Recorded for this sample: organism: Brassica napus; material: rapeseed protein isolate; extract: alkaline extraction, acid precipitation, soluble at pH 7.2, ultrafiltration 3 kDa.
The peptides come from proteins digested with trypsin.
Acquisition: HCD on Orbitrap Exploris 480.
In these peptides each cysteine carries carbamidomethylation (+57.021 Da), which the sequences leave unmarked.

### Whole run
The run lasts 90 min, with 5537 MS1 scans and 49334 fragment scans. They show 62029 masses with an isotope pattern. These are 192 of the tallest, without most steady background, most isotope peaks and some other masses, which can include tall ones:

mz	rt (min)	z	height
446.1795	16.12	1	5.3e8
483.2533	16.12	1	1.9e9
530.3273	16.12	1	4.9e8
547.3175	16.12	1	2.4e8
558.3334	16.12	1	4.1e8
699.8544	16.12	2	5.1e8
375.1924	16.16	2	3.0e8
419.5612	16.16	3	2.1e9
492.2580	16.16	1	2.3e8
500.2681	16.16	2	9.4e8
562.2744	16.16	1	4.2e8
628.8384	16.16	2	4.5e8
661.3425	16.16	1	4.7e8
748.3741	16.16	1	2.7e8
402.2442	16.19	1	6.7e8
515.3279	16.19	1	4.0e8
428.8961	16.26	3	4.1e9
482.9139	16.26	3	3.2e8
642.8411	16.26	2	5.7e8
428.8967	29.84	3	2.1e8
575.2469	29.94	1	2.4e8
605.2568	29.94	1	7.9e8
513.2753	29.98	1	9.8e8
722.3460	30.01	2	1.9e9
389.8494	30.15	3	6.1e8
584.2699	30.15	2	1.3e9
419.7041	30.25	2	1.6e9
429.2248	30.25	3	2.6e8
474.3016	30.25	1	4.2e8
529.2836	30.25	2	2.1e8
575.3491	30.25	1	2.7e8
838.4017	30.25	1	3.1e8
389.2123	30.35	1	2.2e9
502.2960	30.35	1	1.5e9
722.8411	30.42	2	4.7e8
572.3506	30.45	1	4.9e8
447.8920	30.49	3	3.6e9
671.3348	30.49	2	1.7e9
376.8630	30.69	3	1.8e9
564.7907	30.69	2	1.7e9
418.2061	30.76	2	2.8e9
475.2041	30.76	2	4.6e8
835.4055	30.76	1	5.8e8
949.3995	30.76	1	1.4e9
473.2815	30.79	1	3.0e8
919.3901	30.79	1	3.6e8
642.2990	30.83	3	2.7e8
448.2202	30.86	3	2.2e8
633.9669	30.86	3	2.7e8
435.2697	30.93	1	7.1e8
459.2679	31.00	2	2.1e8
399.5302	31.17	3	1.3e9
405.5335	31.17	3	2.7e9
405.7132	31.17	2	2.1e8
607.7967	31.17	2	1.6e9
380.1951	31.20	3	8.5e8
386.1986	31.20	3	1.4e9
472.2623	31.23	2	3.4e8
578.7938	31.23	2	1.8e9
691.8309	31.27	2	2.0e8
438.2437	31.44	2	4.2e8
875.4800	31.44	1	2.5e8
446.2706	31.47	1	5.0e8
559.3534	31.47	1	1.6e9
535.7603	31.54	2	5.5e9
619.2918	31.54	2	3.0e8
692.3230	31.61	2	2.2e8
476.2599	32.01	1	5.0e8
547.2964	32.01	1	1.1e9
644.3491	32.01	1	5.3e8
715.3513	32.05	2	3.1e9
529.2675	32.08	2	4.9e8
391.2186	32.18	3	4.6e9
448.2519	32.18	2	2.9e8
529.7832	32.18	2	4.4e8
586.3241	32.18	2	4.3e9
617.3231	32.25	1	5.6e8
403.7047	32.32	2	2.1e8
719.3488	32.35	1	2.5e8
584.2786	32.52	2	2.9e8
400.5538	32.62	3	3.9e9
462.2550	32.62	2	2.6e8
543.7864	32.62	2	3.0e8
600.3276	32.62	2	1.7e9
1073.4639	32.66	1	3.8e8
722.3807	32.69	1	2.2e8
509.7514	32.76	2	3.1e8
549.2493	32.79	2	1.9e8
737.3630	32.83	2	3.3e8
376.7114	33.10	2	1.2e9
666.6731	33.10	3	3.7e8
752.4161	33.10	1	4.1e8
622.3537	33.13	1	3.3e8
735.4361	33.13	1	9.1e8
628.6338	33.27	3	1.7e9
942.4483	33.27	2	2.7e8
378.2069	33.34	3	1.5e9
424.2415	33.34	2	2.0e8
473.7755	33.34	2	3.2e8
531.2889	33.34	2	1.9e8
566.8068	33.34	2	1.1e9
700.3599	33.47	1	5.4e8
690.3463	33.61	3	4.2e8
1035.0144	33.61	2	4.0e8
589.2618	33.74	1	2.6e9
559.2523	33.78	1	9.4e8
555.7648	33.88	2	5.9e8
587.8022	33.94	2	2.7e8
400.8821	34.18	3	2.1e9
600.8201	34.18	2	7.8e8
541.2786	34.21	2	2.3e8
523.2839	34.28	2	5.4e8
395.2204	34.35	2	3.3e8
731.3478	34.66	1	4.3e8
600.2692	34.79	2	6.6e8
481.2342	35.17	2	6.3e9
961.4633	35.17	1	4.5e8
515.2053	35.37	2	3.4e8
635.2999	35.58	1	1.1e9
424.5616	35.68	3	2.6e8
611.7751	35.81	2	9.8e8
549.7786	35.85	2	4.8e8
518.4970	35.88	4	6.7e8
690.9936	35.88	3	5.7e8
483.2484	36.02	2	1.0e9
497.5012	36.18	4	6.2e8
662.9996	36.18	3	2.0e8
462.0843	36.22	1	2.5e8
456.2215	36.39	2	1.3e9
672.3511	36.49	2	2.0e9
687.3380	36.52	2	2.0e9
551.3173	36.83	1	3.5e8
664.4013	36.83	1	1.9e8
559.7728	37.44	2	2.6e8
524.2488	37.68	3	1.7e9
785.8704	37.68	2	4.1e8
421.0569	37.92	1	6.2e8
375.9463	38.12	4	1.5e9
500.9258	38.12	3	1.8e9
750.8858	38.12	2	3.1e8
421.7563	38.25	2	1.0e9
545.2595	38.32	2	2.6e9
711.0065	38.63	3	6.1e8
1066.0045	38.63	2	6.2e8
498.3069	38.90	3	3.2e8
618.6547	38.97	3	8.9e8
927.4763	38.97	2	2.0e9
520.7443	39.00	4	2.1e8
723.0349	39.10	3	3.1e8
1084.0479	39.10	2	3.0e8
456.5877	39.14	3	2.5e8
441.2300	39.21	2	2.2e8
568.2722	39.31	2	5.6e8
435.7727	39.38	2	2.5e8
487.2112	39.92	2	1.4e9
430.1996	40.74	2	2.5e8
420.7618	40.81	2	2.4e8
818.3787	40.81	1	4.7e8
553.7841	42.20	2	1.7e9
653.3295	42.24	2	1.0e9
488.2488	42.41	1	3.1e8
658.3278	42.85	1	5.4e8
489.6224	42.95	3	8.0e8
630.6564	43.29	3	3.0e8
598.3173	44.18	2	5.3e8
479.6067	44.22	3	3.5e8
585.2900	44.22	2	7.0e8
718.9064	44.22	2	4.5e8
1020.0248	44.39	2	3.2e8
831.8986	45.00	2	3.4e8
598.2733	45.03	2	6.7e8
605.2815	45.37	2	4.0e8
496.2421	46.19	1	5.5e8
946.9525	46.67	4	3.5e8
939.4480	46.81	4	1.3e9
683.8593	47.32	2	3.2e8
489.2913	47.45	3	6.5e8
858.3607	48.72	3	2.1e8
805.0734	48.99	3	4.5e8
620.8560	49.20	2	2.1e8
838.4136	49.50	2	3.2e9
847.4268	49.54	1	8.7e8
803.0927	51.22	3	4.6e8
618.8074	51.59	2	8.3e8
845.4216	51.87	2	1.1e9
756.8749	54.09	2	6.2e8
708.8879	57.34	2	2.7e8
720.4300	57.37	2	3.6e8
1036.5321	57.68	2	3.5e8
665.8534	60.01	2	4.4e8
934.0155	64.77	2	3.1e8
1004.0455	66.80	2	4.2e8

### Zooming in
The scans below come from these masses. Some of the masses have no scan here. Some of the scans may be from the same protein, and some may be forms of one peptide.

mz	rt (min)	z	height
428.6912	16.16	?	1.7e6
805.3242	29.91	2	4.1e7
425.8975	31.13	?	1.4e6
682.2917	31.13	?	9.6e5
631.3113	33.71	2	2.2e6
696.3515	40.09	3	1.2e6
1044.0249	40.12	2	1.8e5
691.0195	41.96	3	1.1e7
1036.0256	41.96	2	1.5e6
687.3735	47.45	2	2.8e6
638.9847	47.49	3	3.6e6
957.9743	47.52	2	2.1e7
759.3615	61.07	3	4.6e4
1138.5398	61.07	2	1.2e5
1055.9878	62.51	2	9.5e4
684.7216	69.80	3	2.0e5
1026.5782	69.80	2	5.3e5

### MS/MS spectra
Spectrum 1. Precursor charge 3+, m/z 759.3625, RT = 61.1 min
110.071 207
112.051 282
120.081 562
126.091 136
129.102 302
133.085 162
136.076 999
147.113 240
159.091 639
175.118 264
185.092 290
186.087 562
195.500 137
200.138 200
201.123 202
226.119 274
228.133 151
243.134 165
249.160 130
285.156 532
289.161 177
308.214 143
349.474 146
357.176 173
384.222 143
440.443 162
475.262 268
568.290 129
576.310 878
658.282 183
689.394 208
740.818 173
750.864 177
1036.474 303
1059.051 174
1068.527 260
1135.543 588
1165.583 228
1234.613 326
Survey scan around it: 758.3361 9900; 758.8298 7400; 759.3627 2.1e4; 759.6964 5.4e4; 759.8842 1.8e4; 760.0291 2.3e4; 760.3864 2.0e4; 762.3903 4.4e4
ID: GGLQ[+0.9840]EFTVDYPSEYITSVGGR
Certainty: 80%
Could also be: GGLQEFTVDYPSEYITSVGGR with an M+1 precursor (10%)
Protein: Jacalin-type lectin domain-containing protein (HID58_028437, A0ABQ8CA96)
What each peak is (first sequence):
m/z 120.081: imm(F)
m/z 136.076: imm(Y)
m/z 175.118: y1
m/z 200.138: a3
m/z 228.133: b3
m/z 289.161: y3
m/z 357.176: b4
m/z 475.262: y5
m/z 576.310: y6
m/z 689.394: y7
m/z 1068.527: y10
m/z 1165.583: y11

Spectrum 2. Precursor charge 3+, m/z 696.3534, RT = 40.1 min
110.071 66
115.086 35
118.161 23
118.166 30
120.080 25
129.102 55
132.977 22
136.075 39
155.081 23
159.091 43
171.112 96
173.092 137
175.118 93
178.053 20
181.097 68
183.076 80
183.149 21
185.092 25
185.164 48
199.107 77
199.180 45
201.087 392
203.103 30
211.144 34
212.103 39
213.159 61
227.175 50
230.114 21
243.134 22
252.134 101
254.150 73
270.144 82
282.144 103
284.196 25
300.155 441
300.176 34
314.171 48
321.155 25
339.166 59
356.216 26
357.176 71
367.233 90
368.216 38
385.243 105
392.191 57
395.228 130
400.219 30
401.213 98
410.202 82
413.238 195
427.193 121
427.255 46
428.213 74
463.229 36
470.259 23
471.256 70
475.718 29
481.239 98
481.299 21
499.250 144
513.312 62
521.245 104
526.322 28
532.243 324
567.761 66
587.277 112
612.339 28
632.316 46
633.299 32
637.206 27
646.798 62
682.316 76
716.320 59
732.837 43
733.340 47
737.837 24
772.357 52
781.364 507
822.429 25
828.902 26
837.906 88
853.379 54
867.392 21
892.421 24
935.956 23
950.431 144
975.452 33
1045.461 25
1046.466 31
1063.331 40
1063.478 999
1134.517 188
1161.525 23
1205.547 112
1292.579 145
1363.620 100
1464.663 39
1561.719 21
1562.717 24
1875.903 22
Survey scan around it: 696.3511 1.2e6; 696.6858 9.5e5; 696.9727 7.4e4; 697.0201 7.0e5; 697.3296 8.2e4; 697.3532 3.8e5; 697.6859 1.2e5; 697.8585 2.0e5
ID: EAVILPTASAAP[+15.9949]PHEGEPER
Certainty: 90%
Protein: a variant or close relative of BnaC04g15710D protein (BnaC04g15710D, A0A078FTS7)
What each peak is:
m/z 110.071: imm(H)
m/z 171.112: internal AV
m/z 173.092: a2
m/z 175.118: y1
m/z 181.097: internal PT-H2O
m/z 183.076: b2-H2O
m/z 183.149: internal LP-CO
m/z 185.092: internal AP[+15.9949]
m/z 185.164: internal VI-CO
m/z 199.107: internal PT
m/z 199.180: internal IL-CO
m/z 201.087: b2
m/z 211.144: internal LP
m/z 212.103: internal ASA-H2O
m/z 213.159: internal VI
m/z 227.175: internal IL
m/z 230.114: internal ASA
m/z 252.134: internal PTA-H2O
m/z 270.144: internal PTA
m/z 282.144: b3-H2O
m/z 284.196: internal AVI
m/z 300.155: b3
m/z 357.176: internal PTAS
m/z 385.243: a4
m/z 395.228: b4-H2O
m/z 401.213: y3
m/z 413.238: b4
m/z 427.193: y7 2+
m/z 428.213: internal PTASA
m/z 475.718: y8 2+
m/z 499.250: internal PTASAA
m/z 526.322: b5
m/z 532.243: y9 2+
m/z 567.761: y10 2+
m/z 587.277: y5
m/z 646.798: y12 2+
m/z 682.316: y13 2+
m/z 716.320: y6
m/z 732.837: y14 2+
m/z 733.340: y14 2+ iso1
m/z 772.357: y15-H2O 2+
m/z 781.364: y15 2+
m/z 828.902: y16-H2O 2+
m/z 837.906: y16 2+
m/z 853.379: y7
m/z 950.431: y8
m/z 1045.461: y9-H2O
m/z 1046.466: y9-H2O iso1
m/z 1063.478: y9
m/z 1134.517: y10
m/z 1205.547: y11
m/z 1292.579: y12
m/z 1363.620: y13
m/z 1464.663: y14
m/z 1561.719: y15
m/z 1562.717: y15 iso1

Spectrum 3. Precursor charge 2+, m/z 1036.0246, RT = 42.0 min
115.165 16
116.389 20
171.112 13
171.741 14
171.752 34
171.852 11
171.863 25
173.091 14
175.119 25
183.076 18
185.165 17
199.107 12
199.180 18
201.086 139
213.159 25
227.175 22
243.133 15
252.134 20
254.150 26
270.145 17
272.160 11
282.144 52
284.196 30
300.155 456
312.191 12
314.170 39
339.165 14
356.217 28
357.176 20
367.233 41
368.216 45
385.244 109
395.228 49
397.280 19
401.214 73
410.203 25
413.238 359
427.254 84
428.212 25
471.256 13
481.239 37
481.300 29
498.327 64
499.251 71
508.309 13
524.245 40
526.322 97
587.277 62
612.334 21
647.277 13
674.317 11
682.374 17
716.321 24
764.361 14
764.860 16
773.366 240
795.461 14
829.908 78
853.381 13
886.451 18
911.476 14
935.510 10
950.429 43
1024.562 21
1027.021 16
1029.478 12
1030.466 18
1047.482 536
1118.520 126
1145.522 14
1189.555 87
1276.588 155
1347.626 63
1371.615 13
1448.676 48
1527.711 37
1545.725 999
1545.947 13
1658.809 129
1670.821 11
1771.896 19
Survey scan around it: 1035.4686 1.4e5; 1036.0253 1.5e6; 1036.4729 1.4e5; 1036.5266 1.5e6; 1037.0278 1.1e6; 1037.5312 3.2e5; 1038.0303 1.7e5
Relative to scan 2, this peptide measures about 16.00 Da lighter. The peaks in common include that scan's b4, b5, y1, y3, y5, y6, y7 and y8. Moved by the same mass: that scan's y9 to 1047.482, y10 to 1118.520, y11 to 1189.555, y12 to 1276.588, y13 to 1347.626.
ID: EAVILPTASAAPPHEGEPER
Certainty: 99%
Protein: a variant or close relative of BnaC04g15710D protein (BnaC04g15710D, A0A078FTS7)
What each peak is:
m/z 171.112: internal AV
m/z 173.091: a2
m/z 175.119: y1
m/z 183.076: b2-H2O
m/z 185.165: internal VI-CO
m/z 199.107: internal PT
m/z 199.180: internal IL-CO
m/z 201.086: b2
m/z 213.159: internal VI
m/z 227.175: internal IL
m/z 252.134: internal PTA-H2O
m/z 270.145: internal PTA
m/z 272.160: a3
m/z 282.144: b3-H2O
m/z 284.196: internal AVI
m/z 300.155: b3
m/z 312.191: internal LPT
m/z 357.176: internal PTAS
m/z 385.244: a4
m/z 395.228: b4-H2O
m/z 397.280: internal AVIL
m/z 401.214: y3
m/z 413.238: b4
m/z 428.212: internal PTASA
m/z 498.327: a5
m/z 499.251: internal PTASAA
m/z 508.309: b5-H2O
m/z 526.322: b5
m/z 587.277: y5
m/z 647.277: internal PPHEGE
m/z 674.317: y13 2+
m/z 716.321: y6
m/z 764.361: y15-H2O 2+
m/z 764.860: y15-NH3 2+
m/z 773.366: y15 2+
m/z 795.461: b8
m/z 829.908: y16 2+
m/z 853.381: y7
m/z 886.451: y17 2+
m/z 935.510: b10-H2O
m/z 950.429: y8
m/z 1024.562: b11
m/z 1027.021: precursor-H2O 2+
m/z 1029.478: y9-H2O
m/z 1030.466: y9-NH3
m/z 1047.482: y9
m/z 1118.520: y10
m/z 1189.555: y11
m/z 1276.588: y12
m/z 1347.626: y13
m/z 1448.676: y14
m/z 1527.711: y15-H2O
m/z 1545.725: y15
m/z 1658.809: y16
m/z 1670.821: b17
m/z 1771.896: y17

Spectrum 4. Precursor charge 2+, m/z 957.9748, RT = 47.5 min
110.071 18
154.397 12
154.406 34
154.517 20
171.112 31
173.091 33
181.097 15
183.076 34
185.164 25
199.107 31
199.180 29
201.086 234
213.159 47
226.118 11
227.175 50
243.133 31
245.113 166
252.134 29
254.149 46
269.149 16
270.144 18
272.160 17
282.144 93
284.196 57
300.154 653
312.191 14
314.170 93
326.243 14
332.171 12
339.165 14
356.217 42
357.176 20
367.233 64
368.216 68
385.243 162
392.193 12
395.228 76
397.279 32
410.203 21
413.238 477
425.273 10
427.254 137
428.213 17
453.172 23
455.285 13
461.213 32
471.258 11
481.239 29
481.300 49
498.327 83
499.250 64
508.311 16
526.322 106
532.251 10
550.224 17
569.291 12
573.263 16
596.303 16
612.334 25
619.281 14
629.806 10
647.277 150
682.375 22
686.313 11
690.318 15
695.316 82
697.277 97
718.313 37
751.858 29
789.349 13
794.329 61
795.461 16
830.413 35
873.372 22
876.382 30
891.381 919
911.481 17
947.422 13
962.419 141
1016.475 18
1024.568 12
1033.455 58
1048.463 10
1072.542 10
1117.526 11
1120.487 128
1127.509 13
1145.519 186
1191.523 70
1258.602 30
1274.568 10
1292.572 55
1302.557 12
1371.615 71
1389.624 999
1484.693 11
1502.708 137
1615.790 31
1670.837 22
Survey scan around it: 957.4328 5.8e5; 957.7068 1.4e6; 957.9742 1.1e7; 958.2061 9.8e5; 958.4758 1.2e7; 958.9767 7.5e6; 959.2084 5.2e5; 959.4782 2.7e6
Compared with scan 3, the neutral mass is about 156.10 Da lighter. Recurring here: that scan's b2, b3, b4, b5, b8, b11 and b17. Moved by the same mass: that scan's y3 to 245.113 (y2 here), y7 to 697.277 (y6 here), y8 to 794.329 (y7 here), y9 to 891.381 (y8 here), y10 to 962.419 (y9 here).
ID: EAVILPTASAAPPHEGEPE
Certainty: 99%
Protein: a variant or close relative of BnaC04g15710D protein (BnaC04g15710D, A0A078FTS7)
What each peak is:
m/z 110.071: imm(H)
m/z 171.112: internal AV
m/z 173.091: a2
m/z 181.097: internal PT-H2O
m/z 183.076: b2-H2O
m/z 185.164: internal VI-CO
m/z 199.107: internal PT
m/z 199.180: internal IL-CO
m/z 201.086: b2
m/z 213.159: internal VI
m/z 227.175: internal IL
m/z 245.113: y2
m/z 252.134: internal PTA-H2O
m/z 270.144: internal PTA
m/z 272.160: a3
m/z 282.144: b3-H2O
m/z 284.196: internal AVI
m/z 300.154: b3
m/z 312.191: internal LPT
m/z 326.243: internal VIL
m/z 332.171: internal PPH
m/z 357.176: internal PTAS
m/z 385.243: a4
m/z 395.228: b4-H2O
m/z 397.279: internal AVIL
m/z 413.238: b4
m/z 425.273: internal ILPT
m/z 428.213: internal PTASA
m/z 453.172: internal HEGE
m/z 461.213: internal PPHE
m/z 498.327: a5
m/z 499.250: internal PTASAA
m/z 508.311: b5-H2O
m/z 526.322: b5
m/z 550.224: internal PHEGE
m/z 647.277: internal PPHEGE
m/z 686.313: y14-H2O 2+
m/z 695.316: y14 2+
m/z 697.277: y6
m/z 751.858: y15 2+
m/z 794.329: y7
m/z 795.461: b8
m/z 873.372: y8-H2O
m/z 891.381: y8
m/z 962.419: y9
m/z 1024.568: b11
m/z 1033.455: y10
m/z 1120.487: y11
m/z 1191.523: y12
m/z 1274.568: y13-H2O
m/z 1292.572: y13
m/z 1371.615: y14-H2O
m/z 1389.624: y14
m/z 1484.693: y15-H2O
m/z 1502.708: y15
m/z 1615.790: y16
m/z 1670.837: b17

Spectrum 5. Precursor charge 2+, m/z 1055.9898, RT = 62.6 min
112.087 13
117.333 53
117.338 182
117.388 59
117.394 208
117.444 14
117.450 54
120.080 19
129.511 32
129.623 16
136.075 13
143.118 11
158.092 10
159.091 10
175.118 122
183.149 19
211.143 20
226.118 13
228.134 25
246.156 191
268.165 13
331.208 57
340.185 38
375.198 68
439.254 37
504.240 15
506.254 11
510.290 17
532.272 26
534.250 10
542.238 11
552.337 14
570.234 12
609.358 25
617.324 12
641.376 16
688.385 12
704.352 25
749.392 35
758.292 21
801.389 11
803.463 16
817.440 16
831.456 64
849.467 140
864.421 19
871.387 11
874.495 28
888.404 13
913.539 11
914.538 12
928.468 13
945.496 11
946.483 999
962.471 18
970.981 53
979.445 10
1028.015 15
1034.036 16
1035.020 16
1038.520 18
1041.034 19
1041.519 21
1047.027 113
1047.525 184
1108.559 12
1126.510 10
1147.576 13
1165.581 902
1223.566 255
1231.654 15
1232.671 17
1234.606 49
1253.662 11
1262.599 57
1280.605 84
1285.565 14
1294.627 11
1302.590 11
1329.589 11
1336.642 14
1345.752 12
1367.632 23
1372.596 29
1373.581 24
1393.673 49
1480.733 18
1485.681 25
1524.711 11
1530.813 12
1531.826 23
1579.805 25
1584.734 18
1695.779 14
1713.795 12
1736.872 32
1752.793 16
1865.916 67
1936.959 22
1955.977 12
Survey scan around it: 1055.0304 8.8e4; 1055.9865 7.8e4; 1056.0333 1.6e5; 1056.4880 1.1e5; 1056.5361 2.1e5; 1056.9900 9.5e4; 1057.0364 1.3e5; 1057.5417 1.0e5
ID: VGAMGGNMGIPFDDGVFDGVR
Certainty: 90%
Protein: Jacalin-type lectin domain-containing protein (HID58_028437, A0ABQ8CA96)
What each peak is:
m/z 112.087: imm(R-NH3)
m/z 120.080: imm(F)
m/z 158.092: y1-NH3
m/z 175.118: y1
m/z 228.134: b3
m/z 331.208: y3
m/z 570.234: b7-NH3
m/z 749.392: y7
m/z 758.292: b9-NH3
m/z 864.421: y8
m/z 888.404: b10
m/z 979.445: y9
m/z 1126.510: y10
m/z 1223.566: y11
m/z 1336.642: y12
m/z 1393.673: y13
m/z 1524.711: y14
m/z 1695.779: y16
m/z 1752.793: y17

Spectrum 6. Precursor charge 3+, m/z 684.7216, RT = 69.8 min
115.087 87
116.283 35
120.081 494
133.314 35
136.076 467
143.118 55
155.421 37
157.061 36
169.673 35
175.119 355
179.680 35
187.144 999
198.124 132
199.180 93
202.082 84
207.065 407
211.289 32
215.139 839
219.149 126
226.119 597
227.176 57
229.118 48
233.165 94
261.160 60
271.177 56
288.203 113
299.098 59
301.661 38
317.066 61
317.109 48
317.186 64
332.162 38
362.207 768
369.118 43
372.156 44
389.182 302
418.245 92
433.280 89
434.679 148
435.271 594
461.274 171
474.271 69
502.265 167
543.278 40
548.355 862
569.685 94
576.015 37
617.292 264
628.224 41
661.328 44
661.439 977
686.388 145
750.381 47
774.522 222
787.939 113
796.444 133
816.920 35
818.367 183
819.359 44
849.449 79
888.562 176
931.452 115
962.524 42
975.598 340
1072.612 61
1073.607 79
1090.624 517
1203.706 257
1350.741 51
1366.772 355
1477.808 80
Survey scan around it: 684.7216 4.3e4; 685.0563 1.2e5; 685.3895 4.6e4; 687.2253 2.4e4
ID: TLFVPQYLDSNLLIFIR
Certainty: 99%
Protein: a variant or close relative of BnaC04g15710D protein (BnaC04g15710D, A0A078FTS7)
What each peak is:
m/z 120.081: imm(F)
m/z 136.076: imm(Y)
m/z 175.119: y1
m/z 187.144: a2
m/z 198.124: internal PQ-CO
m/z 199.180: internal LL-CO
m/z 202.082: internal SN
m/z 215.139: b2
m/z 226.119: internal PQ
m/z 227.176: internal LL
m/z 229.118: internal LD
m/z 233.165: internal LF-CO
m/z 261.160: internal LF
m/z 271.177: y2-NH3
m/z 288.203: y2
m/z 299.098: internal DSN-H2O
m/z 317.109: internal DSN
m/z 362.207: b3
m/z 389.182: internal PQY
m/z 418.245: y3-NH3
m/z 433.280: a4
m/z 435.271: y3
m/z 461.274: b4
m/z 502.265: internal PQYL
m/z 548.355: y4
m/z 617.292: internal PQYLD
m/z 661.439: y5
m/z 686.388: b6
m/z 774.522: y6
m/z 796.444: y13 2+
m/z 849.449: b7
m/z 888.562: y7
m/z 975.598: y8
m/z 1072.612: y9-H2O
m/z 1073.607: y9-NH3
m/z 1090.624: y9
m/z 1203.706: y10
m/z 1366.772: y11
m/z 1477.808: y12-NH3

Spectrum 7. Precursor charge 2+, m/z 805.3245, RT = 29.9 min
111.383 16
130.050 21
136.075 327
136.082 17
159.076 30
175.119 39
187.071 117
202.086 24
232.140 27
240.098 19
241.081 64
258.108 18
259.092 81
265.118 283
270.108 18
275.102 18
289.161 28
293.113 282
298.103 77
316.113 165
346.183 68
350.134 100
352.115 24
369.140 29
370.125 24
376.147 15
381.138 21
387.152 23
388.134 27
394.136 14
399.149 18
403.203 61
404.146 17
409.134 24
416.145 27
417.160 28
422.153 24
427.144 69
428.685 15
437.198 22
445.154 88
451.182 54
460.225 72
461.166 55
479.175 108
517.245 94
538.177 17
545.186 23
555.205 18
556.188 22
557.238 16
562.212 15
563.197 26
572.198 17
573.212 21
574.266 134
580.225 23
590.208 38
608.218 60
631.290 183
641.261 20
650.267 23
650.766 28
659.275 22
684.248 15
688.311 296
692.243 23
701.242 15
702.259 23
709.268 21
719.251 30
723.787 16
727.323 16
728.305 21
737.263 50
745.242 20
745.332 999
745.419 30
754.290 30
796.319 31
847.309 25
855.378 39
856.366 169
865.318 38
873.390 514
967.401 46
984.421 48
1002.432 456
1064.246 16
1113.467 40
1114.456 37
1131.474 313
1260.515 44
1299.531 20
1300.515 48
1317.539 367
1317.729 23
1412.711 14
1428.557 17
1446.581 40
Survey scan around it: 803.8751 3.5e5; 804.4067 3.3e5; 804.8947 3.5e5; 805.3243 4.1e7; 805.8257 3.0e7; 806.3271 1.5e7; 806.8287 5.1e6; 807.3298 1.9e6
ID: YEGEEEQGGGGGGGGGGR
Certainty: 99%
Protein: BnaC04g15710D protein (BnaC04g15710D, A0A078FTS7)
What each peak is:
m/z 136.075: imm(Y)
m/z 159.076: internal EG-CO
m/z 175.119: y1
m/z 187.071: internal EG
m/z 232.140: y2
m/z 240.098: internal EQ-H2O
m/z 241.081: internal EE-H2O
m/z 258.108: internal EQ
m/z 259.092: internal EE
m/z 265.118: a2
m/z 275.102: b2-H2O
m/z 289.161: y3
m/z 293.113: b2
m/z 298.103: internal EGE-H2O
m/z 316.113: internal EGE
m/z 346.183: y4
m/z 350.134: b3
m/z 369.140: internal EEQ-H2O
m/z 370.125: internal EEE-H2O
m/z 387.152: internal EEQ
m/z 388.134: internal EEE
m/z 403.203: y5
m/z 428.685: y12-NH3 2+
m/z 437.198: y12 2+
m/z 445.154: internal EGEE
m/z 451.182: a4
m/z 460.225: y6
m/z 461.166: b4-H2O
m/z 479.175: b4
m/z 517.245: y7
m/z 557.238: y8-NH3
m/z 574.266: y8
m/z 580.225: a5
m/z 590.208: b5-H2O
m/z 608.218: b5
m/z 631.290: y9
m/z 650.267: y16-H2O 2+
m/z 650.766: y16-NH3 2+
m/z 659.275: y16 2+
m/z 688.311: y10
m/z 709.268: a6
m/z 719.251: b6-H2O
m/z 723.787: y17 2+
m/z 728.305: y11-NH3
m/z 737.263: b6
m/z 745.332: y11
m/z 796.319: precursor-H2O 2+
m/z 847.309: b7-H2O
m/z 856.366: y12-NH3
m/z 865.318: b7
m/z 873.390: y12
m/z 984.421: y13-H2O
m/z 1002.432: y13
m/z 1113.467: y14-H2O
m/z 1114.456: y14-NH3
m/z 1131.474: y14
m/z 1260.515: y15
m/z 1299.531: y16-H2O
m/z 1300.515: y16-NH3
m/z 1317.539: y16
m/z 1446.581: y17

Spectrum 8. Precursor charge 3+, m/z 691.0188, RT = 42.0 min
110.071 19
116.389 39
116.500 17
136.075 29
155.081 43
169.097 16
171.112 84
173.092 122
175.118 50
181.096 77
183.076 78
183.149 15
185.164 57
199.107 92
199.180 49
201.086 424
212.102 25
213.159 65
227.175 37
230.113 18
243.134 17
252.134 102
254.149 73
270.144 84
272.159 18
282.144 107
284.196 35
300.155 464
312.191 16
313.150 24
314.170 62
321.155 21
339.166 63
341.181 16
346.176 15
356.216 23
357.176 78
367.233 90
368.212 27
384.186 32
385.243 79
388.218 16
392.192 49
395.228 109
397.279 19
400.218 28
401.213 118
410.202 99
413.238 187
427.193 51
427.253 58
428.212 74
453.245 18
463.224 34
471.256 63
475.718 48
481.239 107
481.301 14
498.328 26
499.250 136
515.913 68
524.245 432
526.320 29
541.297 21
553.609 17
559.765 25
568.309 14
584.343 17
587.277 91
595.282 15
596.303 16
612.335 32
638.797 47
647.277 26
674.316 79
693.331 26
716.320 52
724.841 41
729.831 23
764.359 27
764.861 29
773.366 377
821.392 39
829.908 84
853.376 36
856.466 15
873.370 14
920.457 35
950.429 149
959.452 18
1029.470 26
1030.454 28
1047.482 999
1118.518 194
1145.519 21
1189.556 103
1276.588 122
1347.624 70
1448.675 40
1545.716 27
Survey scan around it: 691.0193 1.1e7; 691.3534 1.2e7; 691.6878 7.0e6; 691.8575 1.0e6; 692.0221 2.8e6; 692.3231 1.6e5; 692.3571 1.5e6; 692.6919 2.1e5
Same neutral mass as scan 3, at another charge and at about the same time. The peaks in common include scan 3's y11, y12, y13, y13 2+, y14, y15, y15 2+ and y16 2+.
ID: EAVILPTASAAPPHEGEPER
Certainty: 99%
Protein: a variant or close relative of BnaC04g15710D protein (BnaC04g15710D, A0A078FTS7)
What each peak is:
m/z 110.071: imm(H)
m/z 169.097: internal AP
m/z 171.112: internal AV
m/z 173.092: a2
m/z 175.118: y1
m/z 181.096: internal PT-H2O
m/z 183.076: b2-H2O
m/z 185.164: internal VI-CO
m/z 199.107: internal PT
m/z 199.180: internal IL-CO
m/z 201.086: b2
m/z 212.102: internal ASA-H2O
m/z 213.159: internal VI
m/z 227.175: internal IL
m/z 230.113: internal ASA
m/z 252.134: internal PTA-H2O
m/z 270.144: internal PTA
m/z 272.159: a3
m/z 282.144: b3-H2O
m/z 284.196: internal AVI
m/z 300.155: b3
m/z 312.191: internal LPT
m/z 357.176: internal PTAS
m/z 384.186: y3-NH3
m/z 385.243: a4
m/z 395.228: b4-H2O
m/z 397.279: internal AVIL
m/z 401.213: y3
m/z 413.238: b4
m/z 427.193: y7 2+
m/z 428.212: internal PTASA
m/z 475.718: y8 2+
m/z 498.328: a5
m/z 499.250: internal PTASAA
m/z 524.245: y9 2+
m/z 526.320: b5
m/z 559.765: y10 2+
m/z 587.277: y5
m/z 595.282: y11 2+
m/z 638.797: y12 2+
m/z 647.277: internal PPHEGE
m/z 674.316: y13 2+
m/z 716.320: y6
m/z 724.841: y14 2+
m/z 764.359: y15-H2O 2+
m/z 764.861: y15-H2O 2+ iso1
m/z 773.366: y15 2+
m/z 821.392: y16-NH3 2+
m/z 829.908: y16 2+
m/z 853.376: y7
m/z 950.429: y8
m/z 1029.470: y9-H2O
m/z 1030.454: y9-NH3
m/z 1047.482: y9
m/z 1118.518: y10
m/z 1189.556: y11
m/z 1276.588: y12
m/z 1347.624: y13
m/z 1448.675: y14
m/z 1545.716: y15

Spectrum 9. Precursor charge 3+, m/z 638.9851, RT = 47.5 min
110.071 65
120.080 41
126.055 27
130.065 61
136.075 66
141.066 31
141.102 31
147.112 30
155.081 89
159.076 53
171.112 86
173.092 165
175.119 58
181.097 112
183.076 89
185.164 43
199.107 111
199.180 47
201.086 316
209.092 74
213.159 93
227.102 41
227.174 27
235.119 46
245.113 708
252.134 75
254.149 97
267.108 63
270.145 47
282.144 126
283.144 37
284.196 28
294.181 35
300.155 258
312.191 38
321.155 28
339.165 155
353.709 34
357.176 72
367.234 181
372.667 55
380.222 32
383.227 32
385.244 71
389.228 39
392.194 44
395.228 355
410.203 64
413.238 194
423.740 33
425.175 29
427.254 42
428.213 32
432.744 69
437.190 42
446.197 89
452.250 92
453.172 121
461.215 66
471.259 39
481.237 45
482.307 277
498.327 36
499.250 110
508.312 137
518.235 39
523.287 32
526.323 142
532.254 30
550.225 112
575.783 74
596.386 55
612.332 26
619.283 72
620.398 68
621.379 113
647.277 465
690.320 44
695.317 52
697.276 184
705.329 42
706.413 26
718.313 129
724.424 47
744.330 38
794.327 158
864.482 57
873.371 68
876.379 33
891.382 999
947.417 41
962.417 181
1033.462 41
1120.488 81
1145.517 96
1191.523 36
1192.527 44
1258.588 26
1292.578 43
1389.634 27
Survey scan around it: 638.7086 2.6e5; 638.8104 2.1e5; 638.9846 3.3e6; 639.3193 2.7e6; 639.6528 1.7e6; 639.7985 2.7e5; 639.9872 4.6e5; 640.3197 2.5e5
Same neutral mass as scan 4, at another charge and at about the same time. The peaks in common include that scan's y8, y9, y10, y11, y12, y13, y14 and y14 2+.
ID: EAVILPTASAAPPHEGEPE
Certainty: 99%
Protein: a variant or close relative of BnaC04g15710D protein (BnaC04g15710D, A0A078FTS7)
What each peak is:
m/z 110.071: imm(H)
m/z 141.066: internal AS-H2O
m/z 159.076: internal AS
m/z 171.112: internal AV
m/z 173.092: a2
m/z 181.097: internal PT-H2O
m/z 183.076: b2-H2O
m/z 185.164: internal VI-CO
m/z 199.107: internal PT
m/z 199.180: internal IL-CO
m/z 201.086: b2
m/z 213.159: internal VI
m/z 227.102: y2-H2O
m/z 227.174: internal IL
m/z 235.119: internal PH
m/z 245.113: y2
m/z 252.134: internal PTA-H2O
m/z 267.108: internal HE
m/z 270.145: internal PTA
m/z 282.144: b3-H2O
m/z 284.196: internal AVI
m/z 294.181: internal LPT-H2O
m/z 300.155: b3
m/z 312.191: internal LPT
m/z 357.176: internal PTAS
m/z 383.227: internal LPTA
m/z 385.244: a4
m/z 395.228: b4-H2O
m/z 413.238: b4
m/z 428.213: internal PTASA
m/z 437.190: y8-H2O 2+
m/z 446.197: y8 2+
m/z 453.172: internal HEGE
m/z 461.215: internal PPHE
m/z 498.327: a5
m/z 499.250: internal PTASAA
m/z 508.312: b5-H2O
m/z 518.235: internal PPHEG
m/z 526.323: b5
m/z 550.225: internal PHEGE
m/z 647.277: internal PPHEGE
m/z 695.317: y14 2+
m/z 697.276: y6
m/z 706.413: b7-H2O
m/z 724.424: b7
m/z 794.327: y7
m/z 864.482: b9-H2O
m/z 873.371: y8-H2O
m/z 891.382: y8
m/z 962.417: y9
m/z 1033.462: y10
m/z 1120.488: y11
m/z 1191.523: y12
m/z 1192.527: y12 iso1
m/z 1292.578: y13
m/z 1389.634: y14

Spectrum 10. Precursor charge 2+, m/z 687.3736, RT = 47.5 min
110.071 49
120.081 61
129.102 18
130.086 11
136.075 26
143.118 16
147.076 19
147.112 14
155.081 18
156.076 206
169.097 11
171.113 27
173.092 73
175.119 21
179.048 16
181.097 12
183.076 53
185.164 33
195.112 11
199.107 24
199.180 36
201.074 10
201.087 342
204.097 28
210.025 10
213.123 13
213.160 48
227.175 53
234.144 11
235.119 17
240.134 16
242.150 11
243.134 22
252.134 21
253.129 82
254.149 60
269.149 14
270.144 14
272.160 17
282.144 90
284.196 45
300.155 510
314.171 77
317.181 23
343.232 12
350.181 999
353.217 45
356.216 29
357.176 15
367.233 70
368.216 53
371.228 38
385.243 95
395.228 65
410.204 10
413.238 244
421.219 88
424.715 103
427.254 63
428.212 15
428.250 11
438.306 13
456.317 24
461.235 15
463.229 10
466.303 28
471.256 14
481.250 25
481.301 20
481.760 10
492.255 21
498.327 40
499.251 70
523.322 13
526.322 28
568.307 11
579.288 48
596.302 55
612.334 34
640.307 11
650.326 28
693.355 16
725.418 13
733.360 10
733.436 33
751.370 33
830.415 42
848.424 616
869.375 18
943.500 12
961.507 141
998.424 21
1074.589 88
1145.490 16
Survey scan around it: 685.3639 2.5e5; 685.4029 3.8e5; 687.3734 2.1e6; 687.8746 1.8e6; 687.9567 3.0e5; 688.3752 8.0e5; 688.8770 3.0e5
Compared with scan 9, this peptide measures about 541.20 Da lighter. Shared peaks include scan 9's b2, b3, b4 and b5. Shifted by that mass: scan 9's y6 to 156.076 (y1 here), y7 to 253.129 (y2 here), y8 to 350.181 (y3 here), y9 to 421.219 (y4 here), y10 to 492.255 (y5 here).
ID: EAVILPTASAAPPH
Certainty: 99%
Protein: a variant or close relative of BnaC04g15710D protein (BnaC04g15710D, A0A078FTS7)
What each peak is:
m/z 110.071: imm(H)
m/z 143.118: internal AV-CO
m/z 156.076: y1
m/z 169.097: internal AP
m/z 171.113: internal AV
m/z 173.092: a2
m/z 181.097: internal PT-H2O
m/z 183.076: b2-H2O
m/z 185.164: internal VI-CO
m/z 195.112: internal PP
m/z 199.107: internal PT
m/z 199.180: internal IL-CO
m/z 201.087: b2
m/z 213.160: internal VI
m/z 227.175: internal IL
m/z 235.119: y2-H2O
m/z 240.134: internal AAP
m/z 252.134: internal PTA-H2O
m/z 253.129: y2
m/z 270.144: internal PTA
m/z 272.160: a3
m/z 282.144: b3-H2O
m/z 284.196: internal AVI
m/z 300.155: b3
m/z 350.181: y3
m/z 357.176: internal PTAS
m/z 385.243: a4
m/z 395.228: b4-H2O
m/z 413.238: b4
m/z 421.219: y4
m/z 424.715: y9 2+
m/z 428.212: internal PTASA
m/z 492.255: y5
m/z 498.327: a5
m/z 499.251: internal PTASAA
m/z 526.322: b5
m/z 579.288: y6
m/z 650.326: y7
m/z 733.360: y8-H2O
m/z 751.370: y8
m/z 830.415: y9-H2O
m/z 848.424: y9
m/z 943.500: y10-H2O
m/z 961.507: y10
m/z 1074.589: y11

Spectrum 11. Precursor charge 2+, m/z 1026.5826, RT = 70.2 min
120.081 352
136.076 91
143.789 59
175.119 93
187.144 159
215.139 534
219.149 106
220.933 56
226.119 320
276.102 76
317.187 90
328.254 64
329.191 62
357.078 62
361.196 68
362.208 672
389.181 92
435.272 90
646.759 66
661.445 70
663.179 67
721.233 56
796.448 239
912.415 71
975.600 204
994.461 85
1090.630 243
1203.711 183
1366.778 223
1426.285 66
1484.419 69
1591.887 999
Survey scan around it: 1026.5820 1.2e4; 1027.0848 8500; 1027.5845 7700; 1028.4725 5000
The same neutral mass as scan 6, in a different charge state and at about the same time. The peaks in common include that scan's y1, y3, y5, y8, y9, y10, y11 and y13 2+.
ID: TLFVPQYLDSNLLIFIR
Certainty: 99%
Protein: a variant or close relative of BnaC04g15710D protein (BnaC04g15710D, A0A078FTS7)
What each peak is:
m/z 120.081: imm(F)
m/z 136.076: imm(Y)
m/z 175.119: y1
m/z 187.144: a2
m/z 215.139: b2
m/z 226.119: internal PQ
m/z 362.208: b3
m/z 389.181: internal PQY
m/z 435.272: y3
m/z 661.445: y5
m/z 796.448: y13 2+
m/z 975.600: y8
m/z 1090.630: y9
m/z 1203.711: y10
m/z 1366.778: y11
m/z 1591.887: y13

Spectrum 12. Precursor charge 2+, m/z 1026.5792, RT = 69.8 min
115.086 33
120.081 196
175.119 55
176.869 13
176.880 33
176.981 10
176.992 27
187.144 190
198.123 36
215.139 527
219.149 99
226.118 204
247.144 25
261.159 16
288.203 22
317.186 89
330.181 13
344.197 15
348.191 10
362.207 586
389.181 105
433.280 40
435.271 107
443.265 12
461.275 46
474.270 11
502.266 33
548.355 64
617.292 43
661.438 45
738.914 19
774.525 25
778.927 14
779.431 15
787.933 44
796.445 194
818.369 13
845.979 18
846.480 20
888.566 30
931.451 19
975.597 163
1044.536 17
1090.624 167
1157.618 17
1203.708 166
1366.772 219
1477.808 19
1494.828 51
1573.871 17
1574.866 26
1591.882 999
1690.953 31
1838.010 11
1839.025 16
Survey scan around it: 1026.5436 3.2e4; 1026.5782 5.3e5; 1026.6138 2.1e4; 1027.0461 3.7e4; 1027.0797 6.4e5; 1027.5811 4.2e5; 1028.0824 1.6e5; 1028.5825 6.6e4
Same neutral mass as scan 6, at another charge and at about the same time. The peaks in common include scan 6's y5, y6, y7, y8, y9, y10, y11 and y13 2+.
ID: TLFVPQYLDSNLLIFIR
Certainty: 99%
Protein: a variant or close relative of BnaC04g15710D protein (BnaC04g15710D, A0A078FTS7)
What each peak is:
m/z 120.081: imm(F)
m/z 175.119: y1
m/z 187.144: a2
m/z 198.123: internal PQ-CO
m/z 215.139: b2
m/z 219.149: internal FV-CO
m/z 226.118: internal PQ
m/z 247.144: internal FV
m/z 261.159: internal LF
m/z 288.203: y2
m/z 344.197: b3-H2O
m/z 362.207: b3
m/z 389.181: internal PQY
m/z 433.280: a4
m/z 435.271: y3
m/z 443.265: b4-H2O
m/z 461.275: b4
m/z 502.266: internal PQYL
m/z 548.355: y4
m/z 617.292: internal PQYLD
m/z 661.438: y5
m/z 738.914: y12-H2O 2+
m/z 774.525: y6
m/z 787.933: y13-NH3 2+
m/z 796.445: y13 2+
m/z 845.979: y14 2+
m/z 846.480: y14 2+ iso1
m/z 888.566: y7
m/z 975.597: y8
m/z 1090.624: y9
m/z 1203.708: y10
m/z 1366.772: y11
m/z 1477.808: y12-NH3
m/z 1494.828: y12
m/z 1573.871: y13-H2O
m/z 1574.866: y13-NH3
m/z 1591.882: y13
m/z 1690.953: y14
m/z 1838.010: y15
m/z 1839.025: y15 iso1

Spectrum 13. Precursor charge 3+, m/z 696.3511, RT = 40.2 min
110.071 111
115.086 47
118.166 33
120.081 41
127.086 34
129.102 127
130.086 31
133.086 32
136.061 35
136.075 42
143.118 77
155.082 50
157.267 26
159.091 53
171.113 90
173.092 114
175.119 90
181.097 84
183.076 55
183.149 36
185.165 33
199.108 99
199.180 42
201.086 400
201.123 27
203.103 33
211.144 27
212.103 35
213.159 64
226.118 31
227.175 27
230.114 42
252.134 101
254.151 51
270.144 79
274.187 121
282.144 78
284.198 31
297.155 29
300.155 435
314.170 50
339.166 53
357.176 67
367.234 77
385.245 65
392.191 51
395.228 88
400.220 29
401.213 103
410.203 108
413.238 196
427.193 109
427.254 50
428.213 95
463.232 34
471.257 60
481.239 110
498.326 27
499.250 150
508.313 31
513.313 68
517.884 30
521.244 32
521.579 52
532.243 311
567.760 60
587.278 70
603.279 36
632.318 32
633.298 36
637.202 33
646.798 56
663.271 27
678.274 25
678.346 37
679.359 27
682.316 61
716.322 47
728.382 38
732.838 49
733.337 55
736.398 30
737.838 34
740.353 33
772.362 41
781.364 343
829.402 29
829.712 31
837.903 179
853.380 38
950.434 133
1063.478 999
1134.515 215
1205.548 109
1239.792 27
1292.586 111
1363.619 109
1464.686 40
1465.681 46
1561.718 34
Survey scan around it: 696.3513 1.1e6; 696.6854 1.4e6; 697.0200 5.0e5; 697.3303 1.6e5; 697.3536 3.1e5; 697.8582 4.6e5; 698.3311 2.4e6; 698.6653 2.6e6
Same precursor as scan 2 and at about the same time. Shared peaks include scan 2's y12, y12 2+, y13, y13 2+, y14 2+, y15, y15 2+ and y16 2+.
ID: EAVILPTASAAP[+15.9949]PHEGEPER
Certainty: 90%
Protein: a variant or close relative of BnaC04g15710D protein (BnaC04g15710D, A0A078FTS7)
What each peak is:
m/z 110.071: imm(H)
m/z 143.118: internal AV-CO
m/z 171.113: internal AV
m/z 173.092: a2
m/z 175.119: y1
m/z 181.097: internal PT-H2O
m/z 183.076: b2-H2O
m/z 183.149: internal LP-CO
m/z 185.165: internal VI-CO
m/z 199.108: internal PT
m/z 199.180: internal IL-CO
m/z 201.086: b2
m/z 211.144: internal LP
m/z 212.103: internal ASA-H2O
m/z 213.159: internal VI
m/z 227.175: internal IL
m/z 230.114: internal ASA
m/z 252.134: internal PTA-H2O
m/z 270.144: internal PTA
m/z 282.144: b3-H2O
m/z 284.198: internal AVI
m/z 300.155: b3
m/z 357.176: internal PTAS
m/z 385.245: a4
m/z 395.228: b4-H2O
m/z 401.213: y3
m/z 413.238: b4
m/z 427.193: y7 2+
m/z 428.213: internal PTASA
m/z 499.250: internal PTASAA
m/z 508.313: b5-H2O
m/z 532.243: y9 2+
m/z 567.760: y10 2+
m/z 587.278: y5
m/z 603.279: y11 2+
m/z 646.798: y12 2+
m/z 663.271: internal P[+15.9949]PHEGE
m/z 682.316: y13 2+
m/z 716.322: y6
m/z 732.838: y14 2+
m/z 733.337: y14 2+ iso1
m/z 772.362: y15-H2O 2+
m/z 781.364: y15 2+
m/z 837.903: y16 2+
m/z 853.380: y7
m/z 950.434: y8
m/z 1063.478: y9
m/z 1134.515: y10
m/z 1205.548: y11
m/z 1292.586: y12
m/z 1363.619: y13
m/z 1561.718: y15

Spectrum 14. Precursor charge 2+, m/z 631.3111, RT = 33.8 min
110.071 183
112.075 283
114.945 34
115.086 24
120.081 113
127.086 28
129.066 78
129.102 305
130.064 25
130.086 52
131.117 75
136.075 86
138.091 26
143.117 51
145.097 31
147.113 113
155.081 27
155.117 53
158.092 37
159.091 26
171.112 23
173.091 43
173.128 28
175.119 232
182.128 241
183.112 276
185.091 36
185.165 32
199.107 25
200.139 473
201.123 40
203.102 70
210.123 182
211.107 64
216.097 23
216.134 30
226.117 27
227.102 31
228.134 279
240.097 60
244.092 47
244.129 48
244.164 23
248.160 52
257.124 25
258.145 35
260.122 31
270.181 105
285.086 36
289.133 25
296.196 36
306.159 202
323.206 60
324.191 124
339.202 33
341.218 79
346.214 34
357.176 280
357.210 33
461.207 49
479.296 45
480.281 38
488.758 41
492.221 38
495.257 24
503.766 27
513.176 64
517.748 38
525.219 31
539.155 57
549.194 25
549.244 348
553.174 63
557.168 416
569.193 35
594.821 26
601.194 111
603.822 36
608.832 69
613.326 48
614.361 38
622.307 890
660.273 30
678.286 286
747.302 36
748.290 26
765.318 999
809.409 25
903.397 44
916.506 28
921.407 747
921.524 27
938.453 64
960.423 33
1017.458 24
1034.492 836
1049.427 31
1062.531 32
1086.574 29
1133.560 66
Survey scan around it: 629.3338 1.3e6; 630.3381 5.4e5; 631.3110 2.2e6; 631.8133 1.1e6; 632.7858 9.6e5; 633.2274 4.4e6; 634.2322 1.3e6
ID: QVIK[+27.9949]SEGGEMR
Certainty: 90%
Protein: BnaC04g15710D protein (BnaC04g15710D, A0A078FTS7)
What each peak is:
m/z 158.092: y1-NH3
m/z 175.119: y1
m/z 200.139: a2
m/z 210.123: b2-H2O
m/z 211.107: b2-NH3
m/z 216.134: internal K[+27.9949]S-CO
m/z 226.117: internal K[+27.9949]S-H2O
m/z 228.134: b2
m/z 244.092: internal EGG
m/z 244.129: internal K[+27.9949]S
m/z 270.181: internal IK[+27.9949]
m/z 289.133: y2-NH3
m/z 306.159: y2
m/z 323.206: b3-H2O
m/z 324.191: b3-NH3
m/z 339.202: internal IK[+27.9949]S-H2O
m/z 341.218: b3
m/z 357.210: internal IK[+27.9949]S
m/z 461.207: y8 2+
m/z 479.296: b4-H2O
m/z 480.281: b4-NH3
m/z 492.221: y4
m/z 517.748: y9 2+
m/z 549.244: y5
m/z 622.307: precursor-H2O 2+
m/z 660.273: y6-H2O
m/z 678.286: y6
m/z 747.302: y7-H2O
m/z 748.290: y7-NH3
m/z 765.318: y7
m/z 809.409: b8-H2O
m/z 903.397: y8-H2O
m/z 921.407: y8
m/z 938.453: b9-H2O
m/z 1017.458: y9-NH3
m/z 1034.492: y9
m/z 1133.560: y10

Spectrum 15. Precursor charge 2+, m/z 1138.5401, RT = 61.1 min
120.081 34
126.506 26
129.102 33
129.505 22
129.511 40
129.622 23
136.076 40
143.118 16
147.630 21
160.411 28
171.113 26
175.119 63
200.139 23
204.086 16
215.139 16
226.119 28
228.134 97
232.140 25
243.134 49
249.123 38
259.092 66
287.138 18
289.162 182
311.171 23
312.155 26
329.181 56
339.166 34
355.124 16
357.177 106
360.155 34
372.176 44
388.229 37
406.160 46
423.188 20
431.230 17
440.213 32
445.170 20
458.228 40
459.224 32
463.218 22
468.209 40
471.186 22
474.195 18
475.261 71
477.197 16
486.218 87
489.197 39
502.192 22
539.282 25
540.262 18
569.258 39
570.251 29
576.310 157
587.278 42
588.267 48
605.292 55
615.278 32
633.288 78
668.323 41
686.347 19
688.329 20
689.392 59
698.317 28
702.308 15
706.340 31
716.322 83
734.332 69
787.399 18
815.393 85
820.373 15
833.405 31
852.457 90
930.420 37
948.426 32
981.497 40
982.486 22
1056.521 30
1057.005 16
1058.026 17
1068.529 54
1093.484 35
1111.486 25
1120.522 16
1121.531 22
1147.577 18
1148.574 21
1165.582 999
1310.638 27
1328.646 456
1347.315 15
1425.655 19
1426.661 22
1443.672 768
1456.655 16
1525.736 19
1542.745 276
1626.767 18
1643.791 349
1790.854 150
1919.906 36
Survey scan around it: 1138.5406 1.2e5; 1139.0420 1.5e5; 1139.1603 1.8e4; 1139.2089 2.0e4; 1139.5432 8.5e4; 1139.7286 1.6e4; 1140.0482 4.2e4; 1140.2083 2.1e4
ID: GGLQ[+0.9840]EFTVDYPSEYITSVGGR
Certainty: 99%
Protein: Jacalin-type lectin domain-containing protein (HID58_028437, A0ABQ8CA96)
What each peak is:
m/z 120.081: imm(F)
m/z 136.076: imm(Y)
m/z 143.118: internal GL-CO
m/z 171.113: internal GL
m/z 175.119: y1
m/z 200.139: a3
m/z 215.139: internal IT
m/z 228.134: b3
m/z 232.140: y2
m/z 243.134: internal LQ[+0.9840]
m/z 249.123: internal FT
m/z 259.092: internal Q[+0.9840]E
m/z 289.162: y3
m/z 329.181: a4
m/z 339.166: b4-H2O
m/z 357.177: b4
m/z 372.176: internal LQ[+0.9840]E
m/z 388.229: y4
m/z 406.160: internal Q[+0.9840]EF
m/z 458.228: a5
m/z 463.218: internal FTVD
m/z 468.209: b5-H2O
m/z 475.261: y5
m/z 477.197: internal YPSE
m/z 486.218: b5
m/z 576.310: y6
m/z 605.292: a6
m/z 615.278: b6-H2O
m/z 633.288: b6
m/z 689.392: y7
m/z 706.340: a7
m/z 716.322: b7-H2O
m/z 734.332: b7
m/z 815.393: b8-H2O
m/z 833.405: b8
m/z 852.457: y8
m/z 930.420: b9-H2O
m/z 948.426: b9
m/z 981.497: y9
m/z 1068.529: y10
m/z 1093.484: b10-H2O
m/z 1111.486: b10
m/z 1147.577: y11-H2O
m/z 1148.574: y11-H2O iso1
m/z 1165.582: y11
m/z 1310.638: y12-H2O
m/z 1328.646: y12
m/z 1425.655: y13-H2O
m/z 1426.661: y13-H2O iso1
m/z 1443.672: y13
m/z 1542.745: y14
m/z 1626.767: y15-NH3
m/z 1643.791: y15
m/z 1790.854: y16
m/z 1919.906: y17

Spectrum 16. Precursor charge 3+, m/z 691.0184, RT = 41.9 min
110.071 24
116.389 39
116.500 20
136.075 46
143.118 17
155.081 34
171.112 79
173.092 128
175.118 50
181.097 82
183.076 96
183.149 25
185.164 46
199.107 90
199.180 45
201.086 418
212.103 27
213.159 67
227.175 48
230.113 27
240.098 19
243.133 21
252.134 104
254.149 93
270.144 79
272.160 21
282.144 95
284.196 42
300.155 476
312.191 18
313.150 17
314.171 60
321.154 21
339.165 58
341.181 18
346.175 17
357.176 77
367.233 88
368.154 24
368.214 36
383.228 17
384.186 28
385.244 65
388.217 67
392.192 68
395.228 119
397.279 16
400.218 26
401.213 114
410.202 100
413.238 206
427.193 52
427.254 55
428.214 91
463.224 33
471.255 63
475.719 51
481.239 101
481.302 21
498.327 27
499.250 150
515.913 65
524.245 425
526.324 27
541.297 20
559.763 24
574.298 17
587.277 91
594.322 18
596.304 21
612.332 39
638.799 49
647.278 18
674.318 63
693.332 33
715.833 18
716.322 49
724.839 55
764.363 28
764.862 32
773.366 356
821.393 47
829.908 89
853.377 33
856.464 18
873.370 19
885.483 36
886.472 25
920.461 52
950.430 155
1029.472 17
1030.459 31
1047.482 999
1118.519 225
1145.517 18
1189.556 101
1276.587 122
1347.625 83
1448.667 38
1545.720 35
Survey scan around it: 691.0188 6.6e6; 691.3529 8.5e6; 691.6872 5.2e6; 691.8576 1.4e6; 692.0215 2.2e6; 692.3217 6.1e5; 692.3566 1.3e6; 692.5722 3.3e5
Same precursor as scan 8 and at about the same time. Shared peaks include scan 8's y12 2+, y13, y13 2+, y14, y14 2+, y15, y15 2+ and y16 2+.
ID: EAVILPTASAAPPHEGEPER
Certainty: 99%
Protein: a variant or close relative of BnaC04g15710D protein (BnaC04g15710D, A0A078FTS7)
What each peak is:
m/z 110.071: imm(H)
m/z 143.118: internal AV-CO
m/z 171.112: internal AV
m/z 173.092: a2
m/z 175.118: y1
m/z 181.097: internal PT-H2O
m/z 183.076: b2-H2O
m/z 185.164: internal VI-CO
m/z 199.107: internal PT
m/z 199.180: internal IL-CO
m/z 201.086: b2
m/z 212.103: internal ASA-H2O
m/z 213.159: internal VI
m/z 227.175: internal IL
m/z 230.113: internal ASA
m/z 252.134: internal PTA-H2O
m/z 270.144: internal PTA
m/z 272.160: a3
m/z 282.144: b3-H2O
m/z 284.196: internal AVI
m/z 300.155: b3
m/z 312.191: internal LPT
m/z 357.176: internal PTAS
m/z 383.228: internal LPTA
m/z 384.186: y3-NH3
m/z 385.244: a4
m/z 395.228: b4-H2O
m/z 397.279: internal AVIL
m/z 401.213: y3
m/z 413.238: b4
m/z 427.193: y7 2+
m/z 428.214: internal PTASA
m/z 475.719: y8 2+
m/z 498.327: a5
m/z 499.250: internal PTASAA
m/z 524.245: y9 2+
m/z 526.324: b5
m/z 559.763: y10 2+
m/z 587.277: y5
m/z 638.799: y12 2+
m/z 647.278: internal PPHEGE
m/z 674.318: y13 2+
m/z 715.833: y14-H2O 2+
m/z 716.322: y6
m/z 724.839: y14 2+
m/z 764.363: y15-H2O 2+
m/z 764.862: y15-H2O 2+ iso1
m/z 773.366: y15 2+
m/z 821.393: y16-NH3 2+
m/z 829.908: y16 2+
m/z 853.377: y7
m/z 950.430: y8
m/z 1029.472: y9-H2O
m/z 1030.459: y9-NH3
m/z 1047.482: y9
m/z 1118.519: y10
m/z 1189.556: y11
m/z 1276.587: y12
m/z 1347.625: y13
m/z 1448.667: y14
m/z 1545.720: y15

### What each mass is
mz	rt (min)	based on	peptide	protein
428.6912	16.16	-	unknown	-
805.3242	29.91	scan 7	YEGEEEQGGGGGGGGGGR	BnaC04g15710D protein (A0A078FTS7)
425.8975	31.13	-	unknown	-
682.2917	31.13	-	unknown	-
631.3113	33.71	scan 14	QVIK[+27.9949]SEGGEMR	BnaC04g15710D protein (A0A078FTS7)
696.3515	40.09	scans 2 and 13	EAVILPTASAAP[+15.9949]PHEGEPER	a variant or close relative of BnaC04g15710D protein (A0A078FTS7)
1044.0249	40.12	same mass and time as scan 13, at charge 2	EAVILPTASAAP[+15.9949]PHEGEPER	a variant or close relative of BnaC04g15710D protein (A0A078FTS7)
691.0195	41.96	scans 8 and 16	EAVILPTASAAPPHEGEPER	a variant or close relative of BnaC04g15710D protein (A0A078FTS7)
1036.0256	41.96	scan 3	EAVILPTASAAPPHEGEPER	a variant or close relative of BnaC04g15710D protein (A0A078FTS7)
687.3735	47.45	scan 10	EAVILPTASAAPPH	a variant or close relative of BnaC04g15710D protein (A0A078FTS7)
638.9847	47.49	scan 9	EAVILPTASAAPPHEGEPE	a variant or close relative of BnaC04g15710D protein (A0A078FTS7)
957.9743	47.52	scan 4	EAVILPTASAAPPHEGEPE	a variant or close relative of BnaC04g15710D protein (A0A078FTS7)
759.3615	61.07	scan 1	GGLQ[+0.9840]EFTVDYPSEYITSVGGR (uncertain)	Jacalin-type lectin domain-containing protein (A0ABQ8CA96)
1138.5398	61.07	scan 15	GGLQ[+0.9840]EFTVDYPSEYITSVGGR	Jacalin-type lectin domain-containing protein (A0ABQ8CA96)
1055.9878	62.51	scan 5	VGAMGGNMGIPFDDGVFDGVR	Jacalin-type lectin domain-containing protein (A0ABQ8CA96)
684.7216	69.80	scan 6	TLFVPQYLDSNLLIFIR	a variant or close relative of BnaC04g15710D protein (A0A078FTS7)
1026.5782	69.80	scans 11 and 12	TLFVPQYLDSNLLIFIR	a variant or close relative of BnaC04g15710D protein (A0A078FTS7)

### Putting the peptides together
- Scans 1, 5 and 15: 2 peptides of Jacalin-type lectin domain-containing protein (HID58_028437, A0ABQ8CA96). These scans cover residues 1950-1970 and 2005-2025 of its 2856 residues.
- Scans 2, 3, 4, 6, 7, 8, 9, 10, 11, 12, 13, 14 and 16: 6 peptides of BnaC04g15710D protein (BnaC04g15710D, A0A078FTS7) or of its close relatives.